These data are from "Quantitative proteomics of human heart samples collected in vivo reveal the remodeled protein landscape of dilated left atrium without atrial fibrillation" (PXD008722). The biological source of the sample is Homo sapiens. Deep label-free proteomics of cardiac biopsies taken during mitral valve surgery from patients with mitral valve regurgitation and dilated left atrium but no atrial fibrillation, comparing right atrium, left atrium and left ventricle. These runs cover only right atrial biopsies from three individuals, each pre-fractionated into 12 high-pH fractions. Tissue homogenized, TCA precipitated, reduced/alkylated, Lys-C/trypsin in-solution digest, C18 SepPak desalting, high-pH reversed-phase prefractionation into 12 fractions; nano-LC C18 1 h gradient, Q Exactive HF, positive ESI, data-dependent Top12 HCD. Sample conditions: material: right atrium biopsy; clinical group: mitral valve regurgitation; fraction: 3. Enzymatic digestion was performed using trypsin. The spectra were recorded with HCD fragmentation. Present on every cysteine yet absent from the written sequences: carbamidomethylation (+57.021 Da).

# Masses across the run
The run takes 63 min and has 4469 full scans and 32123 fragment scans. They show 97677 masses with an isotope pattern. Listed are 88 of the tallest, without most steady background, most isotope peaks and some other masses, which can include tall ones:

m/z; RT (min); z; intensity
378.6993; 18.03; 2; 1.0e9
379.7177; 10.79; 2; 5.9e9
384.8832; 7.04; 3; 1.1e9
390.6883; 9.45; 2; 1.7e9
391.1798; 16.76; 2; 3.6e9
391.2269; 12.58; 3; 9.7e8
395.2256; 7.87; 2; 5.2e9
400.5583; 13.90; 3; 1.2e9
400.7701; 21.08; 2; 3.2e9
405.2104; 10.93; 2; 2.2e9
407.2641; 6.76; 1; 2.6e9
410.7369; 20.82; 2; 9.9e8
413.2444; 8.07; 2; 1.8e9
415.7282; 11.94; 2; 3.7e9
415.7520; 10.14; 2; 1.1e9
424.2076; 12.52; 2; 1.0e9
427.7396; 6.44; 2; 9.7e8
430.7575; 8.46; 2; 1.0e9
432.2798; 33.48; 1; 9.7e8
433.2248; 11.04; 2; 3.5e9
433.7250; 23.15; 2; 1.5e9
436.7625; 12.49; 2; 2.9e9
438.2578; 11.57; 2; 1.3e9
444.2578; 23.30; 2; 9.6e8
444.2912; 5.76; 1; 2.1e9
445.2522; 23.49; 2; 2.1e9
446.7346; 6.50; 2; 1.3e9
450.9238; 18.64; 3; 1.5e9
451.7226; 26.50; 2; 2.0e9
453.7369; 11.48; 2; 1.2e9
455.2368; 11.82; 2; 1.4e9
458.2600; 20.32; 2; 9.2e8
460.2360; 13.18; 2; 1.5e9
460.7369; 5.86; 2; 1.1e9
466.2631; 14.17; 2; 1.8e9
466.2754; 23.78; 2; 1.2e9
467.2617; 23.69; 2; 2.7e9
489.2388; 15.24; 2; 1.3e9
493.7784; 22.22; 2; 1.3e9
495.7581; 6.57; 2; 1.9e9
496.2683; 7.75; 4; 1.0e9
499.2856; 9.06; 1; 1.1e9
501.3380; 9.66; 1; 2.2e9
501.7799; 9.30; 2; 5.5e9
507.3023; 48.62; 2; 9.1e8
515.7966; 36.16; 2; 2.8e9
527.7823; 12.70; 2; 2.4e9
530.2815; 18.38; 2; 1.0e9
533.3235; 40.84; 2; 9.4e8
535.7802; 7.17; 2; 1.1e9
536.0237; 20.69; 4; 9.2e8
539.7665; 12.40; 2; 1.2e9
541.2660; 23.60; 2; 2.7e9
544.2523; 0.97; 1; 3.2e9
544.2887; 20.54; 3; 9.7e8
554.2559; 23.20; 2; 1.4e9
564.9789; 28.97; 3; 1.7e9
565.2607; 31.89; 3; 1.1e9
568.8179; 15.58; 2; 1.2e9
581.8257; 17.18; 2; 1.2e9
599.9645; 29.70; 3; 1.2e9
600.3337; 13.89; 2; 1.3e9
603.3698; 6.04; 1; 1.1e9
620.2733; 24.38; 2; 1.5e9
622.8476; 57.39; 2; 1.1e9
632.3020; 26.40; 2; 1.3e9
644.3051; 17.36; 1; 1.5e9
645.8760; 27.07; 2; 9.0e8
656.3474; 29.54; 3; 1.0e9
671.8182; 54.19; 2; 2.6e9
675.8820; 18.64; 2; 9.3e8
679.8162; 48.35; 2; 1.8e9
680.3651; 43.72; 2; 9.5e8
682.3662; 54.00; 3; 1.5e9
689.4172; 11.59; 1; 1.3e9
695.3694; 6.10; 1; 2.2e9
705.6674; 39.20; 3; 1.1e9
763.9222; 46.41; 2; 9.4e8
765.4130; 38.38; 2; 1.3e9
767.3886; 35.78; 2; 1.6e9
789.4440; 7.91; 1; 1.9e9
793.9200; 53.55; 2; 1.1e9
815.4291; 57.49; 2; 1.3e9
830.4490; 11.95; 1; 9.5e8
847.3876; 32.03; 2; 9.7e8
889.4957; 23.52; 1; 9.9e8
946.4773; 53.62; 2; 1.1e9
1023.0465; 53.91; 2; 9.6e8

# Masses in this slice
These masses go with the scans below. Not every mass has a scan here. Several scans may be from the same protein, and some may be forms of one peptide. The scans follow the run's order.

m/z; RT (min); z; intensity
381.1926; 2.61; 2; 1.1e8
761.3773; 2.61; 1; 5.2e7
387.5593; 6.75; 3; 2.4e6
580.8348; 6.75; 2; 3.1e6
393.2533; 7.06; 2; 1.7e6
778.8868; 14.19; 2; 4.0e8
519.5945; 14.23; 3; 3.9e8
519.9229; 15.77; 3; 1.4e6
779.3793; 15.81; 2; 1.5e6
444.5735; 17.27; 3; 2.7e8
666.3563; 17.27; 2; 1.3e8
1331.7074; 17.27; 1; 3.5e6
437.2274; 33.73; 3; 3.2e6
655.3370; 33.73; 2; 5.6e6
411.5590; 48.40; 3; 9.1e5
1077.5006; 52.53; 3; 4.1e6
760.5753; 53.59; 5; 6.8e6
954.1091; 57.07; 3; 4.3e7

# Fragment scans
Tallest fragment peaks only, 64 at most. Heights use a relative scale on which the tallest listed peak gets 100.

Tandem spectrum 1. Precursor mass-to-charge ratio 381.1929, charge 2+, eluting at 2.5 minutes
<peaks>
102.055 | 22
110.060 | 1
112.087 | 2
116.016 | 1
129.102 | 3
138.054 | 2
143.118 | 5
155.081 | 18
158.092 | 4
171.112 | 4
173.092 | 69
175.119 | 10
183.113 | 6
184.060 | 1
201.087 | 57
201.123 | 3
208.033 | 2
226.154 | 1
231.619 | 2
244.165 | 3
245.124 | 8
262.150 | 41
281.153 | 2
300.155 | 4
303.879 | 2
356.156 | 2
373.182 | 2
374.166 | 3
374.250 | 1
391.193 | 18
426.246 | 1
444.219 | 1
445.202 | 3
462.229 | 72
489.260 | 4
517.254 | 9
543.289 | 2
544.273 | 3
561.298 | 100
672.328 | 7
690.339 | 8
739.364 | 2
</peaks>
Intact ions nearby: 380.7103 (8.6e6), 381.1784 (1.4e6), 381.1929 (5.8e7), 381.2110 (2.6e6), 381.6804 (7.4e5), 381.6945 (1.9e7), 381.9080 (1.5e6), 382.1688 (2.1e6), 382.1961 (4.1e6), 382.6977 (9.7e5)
What each peak is:
* 175.119 = y1
* 262.150 = y2
* 391.193 = y3
* 462.229 = y4
* 231.619 = y4^2
* 561.298 = y5
* 281.153 = y5^2
* 690.339 = y6
* 201.087 = b2
* 300.155 = b3
* 158.092 = y1-NH3
* 245.124 = y2-NH3
* 373.182 = y3-H2O
* 374.166 = y3-NH3
* 444.219 = y4-H2O
* 445.202 = y4-NH3
* 543.289 = y5-H2O
* 544.273 = y5-NH3
* 672.328 = y6-H2O
* 173.092 = a2
* 143.118 = int. VA-CO
* 171.112 = int. VA
* 102.055 = E immonium
* 112.087 = R-NH3 immonium
Match: AEVAESR
Probability: 0.99

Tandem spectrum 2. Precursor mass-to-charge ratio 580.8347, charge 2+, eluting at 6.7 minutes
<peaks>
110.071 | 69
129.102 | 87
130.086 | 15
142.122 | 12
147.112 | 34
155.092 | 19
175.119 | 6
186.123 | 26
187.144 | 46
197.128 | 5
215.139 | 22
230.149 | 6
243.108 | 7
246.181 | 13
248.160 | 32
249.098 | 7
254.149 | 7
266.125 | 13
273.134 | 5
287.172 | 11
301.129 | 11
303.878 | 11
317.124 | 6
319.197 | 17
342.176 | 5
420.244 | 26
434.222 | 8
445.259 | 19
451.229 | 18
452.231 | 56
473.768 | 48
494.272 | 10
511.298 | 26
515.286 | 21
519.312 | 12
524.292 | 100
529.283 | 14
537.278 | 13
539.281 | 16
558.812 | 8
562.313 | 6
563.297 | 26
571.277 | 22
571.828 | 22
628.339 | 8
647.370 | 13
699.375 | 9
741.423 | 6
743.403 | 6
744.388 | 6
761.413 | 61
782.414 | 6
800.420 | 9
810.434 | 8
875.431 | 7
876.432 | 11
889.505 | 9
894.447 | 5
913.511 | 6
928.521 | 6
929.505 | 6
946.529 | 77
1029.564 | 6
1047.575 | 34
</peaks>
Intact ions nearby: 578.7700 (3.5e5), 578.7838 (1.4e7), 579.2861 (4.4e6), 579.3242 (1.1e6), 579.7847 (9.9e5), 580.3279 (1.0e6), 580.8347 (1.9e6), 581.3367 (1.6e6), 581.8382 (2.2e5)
What each peak is:
* 147.112 = y1
* 248.160 = y2
* 319.197 = y3
* 420.244 = y4
* 519.312 = y5
* 647.370 = y6
* 761.413 = y7
* 889.505 = y8
* 445.259 = y8^2
* 946.529 = y9
* 473.768 = y9^2
* 1047.575 = y10
* 524.292 = y10^2
* 215.139 = b2
* 741.423 = b7
* 913.511 = b9
* 129.102 = y1-H2O
* 130.086 = y1-NH3
* 230.149 = y2-H2O
* 743.403 = y7-H2O
* 744.388 = y7-NH3
* 928.521 = y9-H2O
* 929.505 = y9-NH3
* 1029.564 = y10-H2O
* 515.286 = y10-H2O^2
* 197.128 = b2-H2O
* 254.149 = b3-H2O
* 187.144 = a2
* 571.828 = precursor-H2O^2
* 186.123 = int. GK
* 243.108 = int. NQ
* 287.172 = int. TGK
* 342.176 = int. NQV
Match: ITGKNQVTATK
Probability: 0.99

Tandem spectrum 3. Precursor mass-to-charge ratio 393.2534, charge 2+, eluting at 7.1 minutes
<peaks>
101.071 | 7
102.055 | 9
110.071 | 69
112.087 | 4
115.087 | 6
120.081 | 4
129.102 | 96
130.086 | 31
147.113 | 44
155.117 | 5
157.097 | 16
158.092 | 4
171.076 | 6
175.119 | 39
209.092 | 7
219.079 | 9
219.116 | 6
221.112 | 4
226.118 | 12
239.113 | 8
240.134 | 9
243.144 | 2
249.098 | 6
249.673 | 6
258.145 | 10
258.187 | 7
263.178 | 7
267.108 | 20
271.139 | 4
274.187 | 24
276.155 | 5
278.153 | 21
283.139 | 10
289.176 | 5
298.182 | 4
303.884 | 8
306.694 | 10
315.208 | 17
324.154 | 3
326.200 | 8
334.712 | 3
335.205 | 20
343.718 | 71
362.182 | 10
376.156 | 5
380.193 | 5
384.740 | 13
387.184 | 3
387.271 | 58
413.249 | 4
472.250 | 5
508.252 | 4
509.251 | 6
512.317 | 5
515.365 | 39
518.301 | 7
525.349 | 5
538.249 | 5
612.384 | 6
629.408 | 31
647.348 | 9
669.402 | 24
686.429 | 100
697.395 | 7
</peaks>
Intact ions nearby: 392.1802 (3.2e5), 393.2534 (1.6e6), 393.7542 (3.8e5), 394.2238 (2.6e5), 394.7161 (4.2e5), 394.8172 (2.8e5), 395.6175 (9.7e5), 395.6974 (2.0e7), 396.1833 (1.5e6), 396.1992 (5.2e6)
What each peak is:
* 175.119 = y1
* 274.187 = y2
* 387.271 = y3
* 515.365 = y4
* 258.187 = y4^2
* 629.408 = y5
* 315.208 = y5^2
* 686.429 = y6
* 343.718 = y6^2
* 157.097 = b2
* 271.139 = b3
* 512.317 = b5
* 158.092 = y1-NH3
* 249.673 = y4-NH3^2
* 612.384 = y5-NH3
* 306.694 = y5-NH3^2
* 669.402 = y6-NH3
* 335.205 = y6-NH3^2
* 129.102 = a2
* 243.144 = a3
* 384.740 = precursor-NH3^2
* 413.249 = int. GNKL
* 112.087 = R-NH3 immonium
Match: VGNKLVR
Probability: 0.99

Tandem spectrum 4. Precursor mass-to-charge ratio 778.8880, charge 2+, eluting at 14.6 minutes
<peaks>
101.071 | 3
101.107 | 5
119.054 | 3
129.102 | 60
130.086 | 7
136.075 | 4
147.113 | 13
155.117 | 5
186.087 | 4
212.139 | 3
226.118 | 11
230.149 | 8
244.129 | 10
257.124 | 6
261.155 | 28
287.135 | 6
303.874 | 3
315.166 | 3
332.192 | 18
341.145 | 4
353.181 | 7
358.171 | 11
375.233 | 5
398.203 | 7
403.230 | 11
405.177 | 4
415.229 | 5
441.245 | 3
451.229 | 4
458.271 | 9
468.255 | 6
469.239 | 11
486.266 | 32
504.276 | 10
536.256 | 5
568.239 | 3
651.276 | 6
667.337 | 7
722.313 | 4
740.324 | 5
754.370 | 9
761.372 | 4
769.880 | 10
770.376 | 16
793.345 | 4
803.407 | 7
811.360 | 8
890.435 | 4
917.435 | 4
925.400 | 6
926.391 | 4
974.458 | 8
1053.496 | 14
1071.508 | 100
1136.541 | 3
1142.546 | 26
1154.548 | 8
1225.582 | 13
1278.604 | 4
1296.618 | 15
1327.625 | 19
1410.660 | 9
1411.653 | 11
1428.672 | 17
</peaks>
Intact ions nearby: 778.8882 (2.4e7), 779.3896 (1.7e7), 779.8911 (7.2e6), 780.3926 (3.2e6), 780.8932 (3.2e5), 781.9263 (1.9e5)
What each peak is:
* 147.113 = y1
* 261.155 = y2
* 332.192 = y3
* 403.230 = y4
* 504.276 = y5
* 667.337 = y6
* 754.370 = y7
* 917.435 = y8
* 974.458 = y9
* 1071.508 = y10
* 536.256 = y10^2
* 1142.546 = y11
* 1327.625 = y13
* 1428.672 = y14
* 230.149 = b2
* 415.229 = b4
* 486.266 = b5
* 803.407 = b8
* 890.435 = b9
* 1053.496 = b10
* 1154.548 = b11
* 1225.582 = b12
* 1296.618 = b13
* 1410.660 = b14
* 129.102 = y1-H2O
* 130.086 = y1-NH3
* 244.129 = y2-NH3
* 315.166 = y3-NH3
* 1411.653 = y14-NH3
* 212.139 = b2-H2O
* 398.203 = b4-NH3
* 468.255 = b5-H2O
* 469.239 = b5-NH3
* 1136.541 = b11-H2O
* 1278.604 = b13-H2O
* 101.107 = a1
* 458.271 = a5
* 769.880 = precursor-H2O^2
* 770.376 = precursor-NH3^2
* 186.087 = int. GQ
* 226.118 = int. APG
* 257.124 = int. GQA
* 287.135 = int. TGQ
* 358.171 = int. TGQA
* 405.177 = int. PGYS
* 568.239 = int. PGYSY
* 101.071 = Q immonium
* 136.075 = Y immonium
Match: KTGQAPGYSYTAANK
Probability: 0.99

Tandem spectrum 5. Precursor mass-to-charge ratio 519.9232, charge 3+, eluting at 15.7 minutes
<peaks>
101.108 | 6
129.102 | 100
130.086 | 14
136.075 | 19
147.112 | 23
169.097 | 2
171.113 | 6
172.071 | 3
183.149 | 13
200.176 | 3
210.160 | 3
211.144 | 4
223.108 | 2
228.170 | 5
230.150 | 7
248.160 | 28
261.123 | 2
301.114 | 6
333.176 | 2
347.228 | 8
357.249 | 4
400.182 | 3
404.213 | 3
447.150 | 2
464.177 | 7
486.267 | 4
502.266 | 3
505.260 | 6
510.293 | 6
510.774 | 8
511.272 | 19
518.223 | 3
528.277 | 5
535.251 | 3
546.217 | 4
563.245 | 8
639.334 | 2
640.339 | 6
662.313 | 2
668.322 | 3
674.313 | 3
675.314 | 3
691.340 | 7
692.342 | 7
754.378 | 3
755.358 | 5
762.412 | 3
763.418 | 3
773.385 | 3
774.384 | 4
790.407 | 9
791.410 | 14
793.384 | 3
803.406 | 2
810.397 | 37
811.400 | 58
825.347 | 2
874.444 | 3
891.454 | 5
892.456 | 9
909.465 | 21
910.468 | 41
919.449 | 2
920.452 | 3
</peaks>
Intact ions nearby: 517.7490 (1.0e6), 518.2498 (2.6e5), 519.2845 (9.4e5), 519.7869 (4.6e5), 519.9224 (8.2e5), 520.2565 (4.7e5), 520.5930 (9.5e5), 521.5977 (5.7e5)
Compared with scan 4, this peptide measures about 0.99 Da heavier. The peaks in common include scan 4's b2, b5, b8 and y1. Shifted by that mass: that scan's y3 to 333.176, y4 to 404.213, y5 to 505.260, y6 to 668.322, y7 to 755.358.
What each peak is:
* 147.112 = y1
* 333.176 = y3
* 404.213 = y4
* 505.260 = y5
* 668.322 = y6
* 755.358 = y7
* 230.150 = b2
* 486.267 = b5
* 640.339 = b7
* 803.406 = b8
* 129.102 = y1-H2O
* 130.086 = y1-NH3
* 101.108 = a1
* 136.075 = Y immonium
Match: KTGQAPGYSYTAAN(deam)K
Probability: 0.98

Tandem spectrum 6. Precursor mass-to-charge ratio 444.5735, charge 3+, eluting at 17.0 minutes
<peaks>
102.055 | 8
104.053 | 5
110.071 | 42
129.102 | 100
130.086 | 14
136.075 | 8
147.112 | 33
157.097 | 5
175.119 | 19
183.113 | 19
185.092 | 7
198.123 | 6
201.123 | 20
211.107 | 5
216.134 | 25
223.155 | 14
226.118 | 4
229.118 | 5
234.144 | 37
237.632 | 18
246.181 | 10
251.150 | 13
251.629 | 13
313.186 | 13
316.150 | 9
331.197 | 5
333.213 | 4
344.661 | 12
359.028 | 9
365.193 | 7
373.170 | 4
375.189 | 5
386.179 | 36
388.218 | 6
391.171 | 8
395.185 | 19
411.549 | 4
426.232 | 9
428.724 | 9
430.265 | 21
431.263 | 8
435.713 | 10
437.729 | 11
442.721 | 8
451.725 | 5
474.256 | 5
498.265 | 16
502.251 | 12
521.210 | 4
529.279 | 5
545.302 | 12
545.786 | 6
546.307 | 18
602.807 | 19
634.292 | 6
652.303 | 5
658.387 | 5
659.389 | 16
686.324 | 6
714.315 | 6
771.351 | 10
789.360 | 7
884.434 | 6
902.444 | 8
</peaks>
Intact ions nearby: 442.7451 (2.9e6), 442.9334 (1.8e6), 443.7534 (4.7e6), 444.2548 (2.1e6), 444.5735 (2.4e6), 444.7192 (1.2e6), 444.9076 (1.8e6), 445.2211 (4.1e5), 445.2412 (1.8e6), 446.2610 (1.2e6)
What each peak is:
* 246.181 = y2
* 333.213 = y3
* 430.265 = y4
* 251.150 = b2
* 365.193 = b4
* 502.251 = b5
* 251.629 = b5^2
* 316.150 = b6^2
* 344.661 = b7^2
* 789.360 = b8
* 395.185 = b8^2
* 902.444 = b9
* 451.725 = b9^2
* 771.351 = b8-H2O
* 386.179 = b8-H2O^2
* 884.434 = b9-H2O
* 442.721 = b9-H2O^2
* 223.155 = a2
* 474.256 = a5
* 313.186 = int. PSK
* 102.055 = E immonium
* 110.071 = H immonium
Match: HLGGHEGTIPSKV
Probability: 0.99

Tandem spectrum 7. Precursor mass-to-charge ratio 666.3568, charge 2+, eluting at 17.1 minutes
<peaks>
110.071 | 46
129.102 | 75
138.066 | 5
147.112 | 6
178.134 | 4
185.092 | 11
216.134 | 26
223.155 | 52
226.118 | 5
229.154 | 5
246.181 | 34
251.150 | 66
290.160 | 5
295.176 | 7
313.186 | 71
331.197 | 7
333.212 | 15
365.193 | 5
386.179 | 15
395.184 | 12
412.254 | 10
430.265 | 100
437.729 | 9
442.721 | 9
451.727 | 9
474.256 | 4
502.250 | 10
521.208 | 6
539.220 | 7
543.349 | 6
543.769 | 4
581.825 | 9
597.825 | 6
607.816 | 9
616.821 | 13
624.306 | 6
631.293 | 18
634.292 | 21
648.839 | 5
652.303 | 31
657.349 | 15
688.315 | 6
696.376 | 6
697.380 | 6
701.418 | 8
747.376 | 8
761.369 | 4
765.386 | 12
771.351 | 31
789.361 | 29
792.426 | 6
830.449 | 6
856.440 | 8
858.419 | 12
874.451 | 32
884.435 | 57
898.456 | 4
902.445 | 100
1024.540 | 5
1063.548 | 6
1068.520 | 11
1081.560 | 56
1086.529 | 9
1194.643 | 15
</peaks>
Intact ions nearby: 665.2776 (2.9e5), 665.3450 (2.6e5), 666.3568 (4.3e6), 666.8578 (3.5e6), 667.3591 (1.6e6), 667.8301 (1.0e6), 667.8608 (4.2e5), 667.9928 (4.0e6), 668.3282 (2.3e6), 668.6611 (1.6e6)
Same neutral mass as scan 6, in a different charge state and at about the same time. The peaks in common include scan 6's b5, b8, b8^2, b9, b9^2, y2, y3 and y4.
What each peak is:
* 246.181 = y2
* 333.212 = y3
* 430.265 = y4
* 543.349 = y5
* 701.418 = y7
* 1024.540 = y10
* 1081.560 = y11
* 1194.643 = y12
* 597.825 = y12^2
* 251.150 = b2
* 365.193 = b4
* 502.250 = b5
* 631.293 = b6
* 688.315 = b7
* 789.361 = b8
* 395.184 = b8^2
* 902.445 = b9
* 451.727 = b9^2
* 1086.529 = b11
* 543.769 = b11^2
* 607.816 = b12^2
* 229.154 = y2-NH3
* 412.254 = y4-H2O
* 1063.548 = y11-H2O
* 290.160 = b3-H2O
* 771.351 = b8-H2O
* 386.179 = b8-H2O^2
* 884.435 = b9-H2O
* 442.721 = b9-H2O^2
* 1068.520 = b11-H2O
* 223.155 = a2
* 474.256 = a5
* 761.369 = a8
* 874.451 = a9
* 657.349 = precursor-H2O^2
* 185.092 = int. PS
* 216.134 = int. SK
* 295.176 = int. PSK-H2O
* 313.186 = int. PSK
* 110.071 = H immonium
Match: HLGGHEGTIPSKV
Probability: 0.99

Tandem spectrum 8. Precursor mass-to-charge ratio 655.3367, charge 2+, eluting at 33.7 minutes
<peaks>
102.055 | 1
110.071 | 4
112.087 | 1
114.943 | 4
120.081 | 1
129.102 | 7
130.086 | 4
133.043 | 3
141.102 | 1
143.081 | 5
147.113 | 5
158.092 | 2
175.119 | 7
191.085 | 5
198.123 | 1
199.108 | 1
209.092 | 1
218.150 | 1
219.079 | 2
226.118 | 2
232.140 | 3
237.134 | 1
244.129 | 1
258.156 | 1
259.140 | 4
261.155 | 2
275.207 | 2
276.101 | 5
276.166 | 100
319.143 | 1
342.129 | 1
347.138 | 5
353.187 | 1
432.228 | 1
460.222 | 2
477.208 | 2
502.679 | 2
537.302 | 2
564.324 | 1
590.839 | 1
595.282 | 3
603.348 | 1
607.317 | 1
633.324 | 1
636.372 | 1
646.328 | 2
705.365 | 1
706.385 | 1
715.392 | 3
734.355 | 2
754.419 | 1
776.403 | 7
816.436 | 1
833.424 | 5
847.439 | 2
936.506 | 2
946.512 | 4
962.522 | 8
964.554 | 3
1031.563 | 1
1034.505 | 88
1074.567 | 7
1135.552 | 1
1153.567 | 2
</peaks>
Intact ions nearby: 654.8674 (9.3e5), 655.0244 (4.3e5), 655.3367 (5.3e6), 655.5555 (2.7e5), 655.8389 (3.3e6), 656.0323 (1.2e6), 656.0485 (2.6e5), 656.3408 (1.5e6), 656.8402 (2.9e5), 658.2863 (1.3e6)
What each peak is:
* 175.119 = y1
* 276.166 = y2
* 595.282 = y5
* 219.079 = b2
* 276.101 = b3
* 347.138 = b4
* 460.222 = b5
* 715.392 = b7
* 1034.505 = b10
* 1135.552 = b11
* 158.092 = y1-NH3
* 258.156 = y2-H2O
* 259.140 = y2-NH3
* 734.355 = y6-NH3
* 833.424 = y7-NH3
* 946.512 = y8-NH3
* 1074.567 = y10-NH3
* 191.085 = a2
* 319.143 = a4
* 432.228 = a5
* 646.328 = precursor-H2O^2
* 112.087 = R-NH3 immonium
* 120.081 = F immonium
Match: SMGAIVRGFDTR
Probability: 0.99

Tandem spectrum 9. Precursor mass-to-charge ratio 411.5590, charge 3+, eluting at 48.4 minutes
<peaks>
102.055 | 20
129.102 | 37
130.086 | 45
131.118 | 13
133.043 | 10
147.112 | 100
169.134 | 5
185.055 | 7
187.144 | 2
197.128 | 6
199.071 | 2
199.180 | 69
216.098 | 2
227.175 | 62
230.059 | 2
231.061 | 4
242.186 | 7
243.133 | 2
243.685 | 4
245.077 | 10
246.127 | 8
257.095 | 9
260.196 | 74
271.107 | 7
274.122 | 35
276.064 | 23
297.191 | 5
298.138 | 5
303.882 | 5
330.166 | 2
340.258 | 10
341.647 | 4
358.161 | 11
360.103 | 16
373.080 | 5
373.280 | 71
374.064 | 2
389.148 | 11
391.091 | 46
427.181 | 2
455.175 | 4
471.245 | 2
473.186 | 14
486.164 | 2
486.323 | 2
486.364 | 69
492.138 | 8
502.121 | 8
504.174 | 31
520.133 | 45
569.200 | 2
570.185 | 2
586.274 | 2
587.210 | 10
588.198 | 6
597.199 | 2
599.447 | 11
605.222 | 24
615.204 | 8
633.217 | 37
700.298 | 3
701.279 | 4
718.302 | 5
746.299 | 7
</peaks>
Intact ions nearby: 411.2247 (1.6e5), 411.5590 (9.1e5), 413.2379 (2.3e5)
What each peak is:
* 147.112 = y1
* 260.196 = y2
* 373.280 = y3
* 187.144 = y3^2
* 486.364 = y4
* 243.685 = y4^2
* 599.447 = y5
* 274.122 = b2
* 389.148 = b3
* 504.174 = b4
* 633.217 = b5
* 746.299 = b6
* 129.102 = y1-H2O
* 130.086 = y1-NH3
* 242.186 = y2-H2O
* 486.164 = b4-H2O
* 615.204 = b5-H2O
* 246.127 = a2
* 605.222 = a5
* 718.302 = a6
* 199.180 = int. LI-CO
* 227.175 = int. LI
* 231.061 = int. DD
* 243.133 = int. EL
* 245.077 = int. DE
* 276.064 = int. CD
* 340.258 = int. LIL
* 358.161 = int. DEL
* 360.103 = int. DDE
* 391.091 = int. CDD
* 471.245 = int. DELI
* 473.186 = int. DDEL
* 520.133 = int. CDDE
* 102.055 = E immonium
* 133.043 = C(cam) immonium
Match: ICDDELILIK isolated at M+1
Probability: 0.99

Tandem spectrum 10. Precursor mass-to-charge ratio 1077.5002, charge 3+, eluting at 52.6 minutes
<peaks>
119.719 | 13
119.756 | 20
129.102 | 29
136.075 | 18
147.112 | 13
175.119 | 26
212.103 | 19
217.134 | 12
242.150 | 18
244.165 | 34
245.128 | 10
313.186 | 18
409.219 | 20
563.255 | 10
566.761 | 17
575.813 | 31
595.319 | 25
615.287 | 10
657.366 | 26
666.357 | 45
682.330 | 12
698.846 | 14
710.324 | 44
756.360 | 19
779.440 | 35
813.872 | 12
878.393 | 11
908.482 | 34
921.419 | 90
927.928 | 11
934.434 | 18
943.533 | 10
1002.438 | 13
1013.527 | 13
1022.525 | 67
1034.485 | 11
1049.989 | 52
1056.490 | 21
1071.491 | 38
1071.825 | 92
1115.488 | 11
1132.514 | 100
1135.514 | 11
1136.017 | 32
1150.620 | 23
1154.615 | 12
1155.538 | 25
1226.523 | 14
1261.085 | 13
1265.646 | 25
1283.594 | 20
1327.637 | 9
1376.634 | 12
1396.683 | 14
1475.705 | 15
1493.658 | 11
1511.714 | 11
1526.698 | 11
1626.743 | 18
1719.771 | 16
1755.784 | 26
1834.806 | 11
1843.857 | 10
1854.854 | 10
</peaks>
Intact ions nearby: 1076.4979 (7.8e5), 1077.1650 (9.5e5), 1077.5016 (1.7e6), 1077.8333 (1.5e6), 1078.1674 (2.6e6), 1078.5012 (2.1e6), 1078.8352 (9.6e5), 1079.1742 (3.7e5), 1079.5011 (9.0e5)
What each peak is:
* 175.119 = y1
* 409.219 = y3
* 595.319 = y5
* 666.357 = y6
* 779.440 = y7
* 908.482 = y8
* 1022.525 = y9
* 1150.620 = y10
* 575.813 = y10^2
* 1265.646 = y11
* 1396.683 = y12
* 698.846 = y12^2
* 1511.714 = y13
* 756.360 = y13^2
* 1626.743 = y14
* 813.872 = y14^2
* 1755.784 = y15
* 878.393 = y15^2
* 1854.854 = y16
* 927.928 = y16^2
* 1049.989 = y18^2
* 1155.538 = y20^2
* 1261.085 = y22^2
* 1034.485 = y26^3
* 563.255 = b4
* 710.324 = b5
* 921.419 = b7
* 1132.514 = b9
* 566.761 = b9^2
* 615.287 = b10^2
* 1376.634 = b11
* 1475.705 = b12
* 1719.771 = b14
* 1834.806 = b15
* 1226.523 = b20^2
* 1115.488 = b9-NH3
* 682.330 = a5
* 1071.491 = precursor-H2O^3
* 1071.825 = precursor-NH3^3
* 212.103 = int. PN
* 217.134 = int. FP-CO
* 245.128 = int. FP
* 136.075 = Y immonium
Match: ERYNFPNPNPFVEDDMDKNEIASVAYR
Probability: 0.99

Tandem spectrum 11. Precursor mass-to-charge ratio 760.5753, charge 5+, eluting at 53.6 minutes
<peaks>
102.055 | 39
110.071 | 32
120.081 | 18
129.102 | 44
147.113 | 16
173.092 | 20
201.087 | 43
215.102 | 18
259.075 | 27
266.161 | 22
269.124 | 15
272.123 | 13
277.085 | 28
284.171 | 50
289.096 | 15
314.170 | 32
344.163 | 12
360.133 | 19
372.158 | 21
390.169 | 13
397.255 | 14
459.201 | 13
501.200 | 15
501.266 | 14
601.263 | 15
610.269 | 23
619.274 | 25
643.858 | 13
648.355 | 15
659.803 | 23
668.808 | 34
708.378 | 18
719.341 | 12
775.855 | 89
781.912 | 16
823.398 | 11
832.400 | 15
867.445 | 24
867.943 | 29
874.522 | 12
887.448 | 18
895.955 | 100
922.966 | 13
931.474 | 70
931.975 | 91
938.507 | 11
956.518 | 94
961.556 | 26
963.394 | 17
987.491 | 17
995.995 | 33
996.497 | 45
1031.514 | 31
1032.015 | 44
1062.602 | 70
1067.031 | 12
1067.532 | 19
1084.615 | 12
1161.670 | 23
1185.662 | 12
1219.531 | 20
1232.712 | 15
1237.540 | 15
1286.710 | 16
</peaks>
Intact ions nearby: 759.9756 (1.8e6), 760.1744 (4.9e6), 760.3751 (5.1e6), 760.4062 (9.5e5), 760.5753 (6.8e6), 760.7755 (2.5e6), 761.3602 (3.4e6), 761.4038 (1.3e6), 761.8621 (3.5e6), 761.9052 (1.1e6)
What each peak is:
* 147.113 = y1
* 284.171 = y2
* 397.255 = y3
* 956.518 = y8
* 1084.615 = y9
* 1185.662 = y10
* 1286.710 = y11
* 643.858 = y11^2
* 708.378 = y12^2
* 781.912 = y13^2
* 867.445 = y15^2
* 895.955 = y16^2
* 931.474 = y17^2
* 995.995 = y18^2
* 1031.514 = y19^2
* 1067.031 = y20^2
* 277.085 = b2
* 390.169 = b3
* 1237.540 = b11
* 619.274 = b11^2
* 668.808 = b12^2
* 775.855 = b14^2
* 832.400 = b15^2
* 129.102 = y1-H2O
* 266.161 = y2-H2O
* 938.507 = y8-H2O
* 887.448 = y16-NH3^2
* 922.966 = y17-NH3^2
* 987.491 = y18-NH3^2
* 259.075 = b2-H2O
* 372.158 = b3-H2O
* 501.200 = b4-H2O
* 1219.531 = b11-H2O
* 610.269 = b11-H2O^2
* 659.803 = b12-H2O^2
* 823.398 = b15-H2O^2
* 102.055 = a1
* 173.092 = int. AE-CO
* 201.087 = int. AE
* 215.102 = int. VD
* 272.123 = int. AAE
* 314.170 = int. VVD
* 110.071 = H immonium
* 120.081 = F immonium
* 867.943 = y15^2+i
* 931.975 = y17^2+i
* 996.497 = y18^2+i
* 1032.015 = y19^2+i
* 1067.532 = y20^2+i
Match: EM(ox)IESMKEGSVVVDLAAEAGGNFETTKPGELYIHK isolated at M+3
Probability: 0.99

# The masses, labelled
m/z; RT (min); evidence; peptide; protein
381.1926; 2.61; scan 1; AEVAESR; TPM2 (or a close relative)
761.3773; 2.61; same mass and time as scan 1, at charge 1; AEVAESR; TPM2 (or a close relative)
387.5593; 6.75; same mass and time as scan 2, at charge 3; ITGKNQVTATK; DLD
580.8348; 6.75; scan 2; ITGKNQVTATK; DLD
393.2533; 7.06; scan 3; VGNKLVR; SEPTIN8
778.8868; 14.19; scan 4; KTGQAPGYSYTAANK; CYCS
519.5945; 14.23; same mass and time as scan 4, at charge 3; KTGQAPGYSYTAANK; CYCS
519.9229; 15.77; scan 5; KTGQAPGYSYTAAN(deam)K; CYCS
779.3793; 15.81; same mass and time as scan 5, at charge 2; KTGQAPGYSYTAAN(deam)K; CYCS
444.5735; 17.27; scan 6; HLGGHEGTIPSKV; ACOT1 (or a close relative)
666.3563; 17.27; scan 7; HLGGHEGTIPSKV; ACOT1 (or a close relative)
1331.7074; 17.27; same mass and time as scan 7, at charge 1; HLGGHEGTIPSKV; ACOT1 (or a close relative)
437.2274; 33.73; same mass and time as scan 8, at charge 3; SMGAIVRGFDTR; NNT
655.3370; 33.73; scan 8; SMGAIVRGFDTR; NNT
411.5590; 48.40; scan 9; ICDDELILIK isolated at M+1; TCP1
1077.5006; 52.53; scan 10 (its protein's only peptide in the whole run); ERYNFPNPNPFVEDDMDKNEIASVAYR; EIF3D (rests on one peptide)
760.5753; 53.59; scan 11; EM(ox)IESMKEGSVVVDLAAEAGGNFETTKPGELYIHK isolated at M+3; NNT
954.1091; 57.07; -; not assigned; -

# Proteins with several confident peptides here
- Scans 8 and 11: 2 peptides of NAD(P) transhydrogenase, mitochondrial (NNT, Q13423). These scans cover residues 248-259 and 332-366 of its 1086 residues.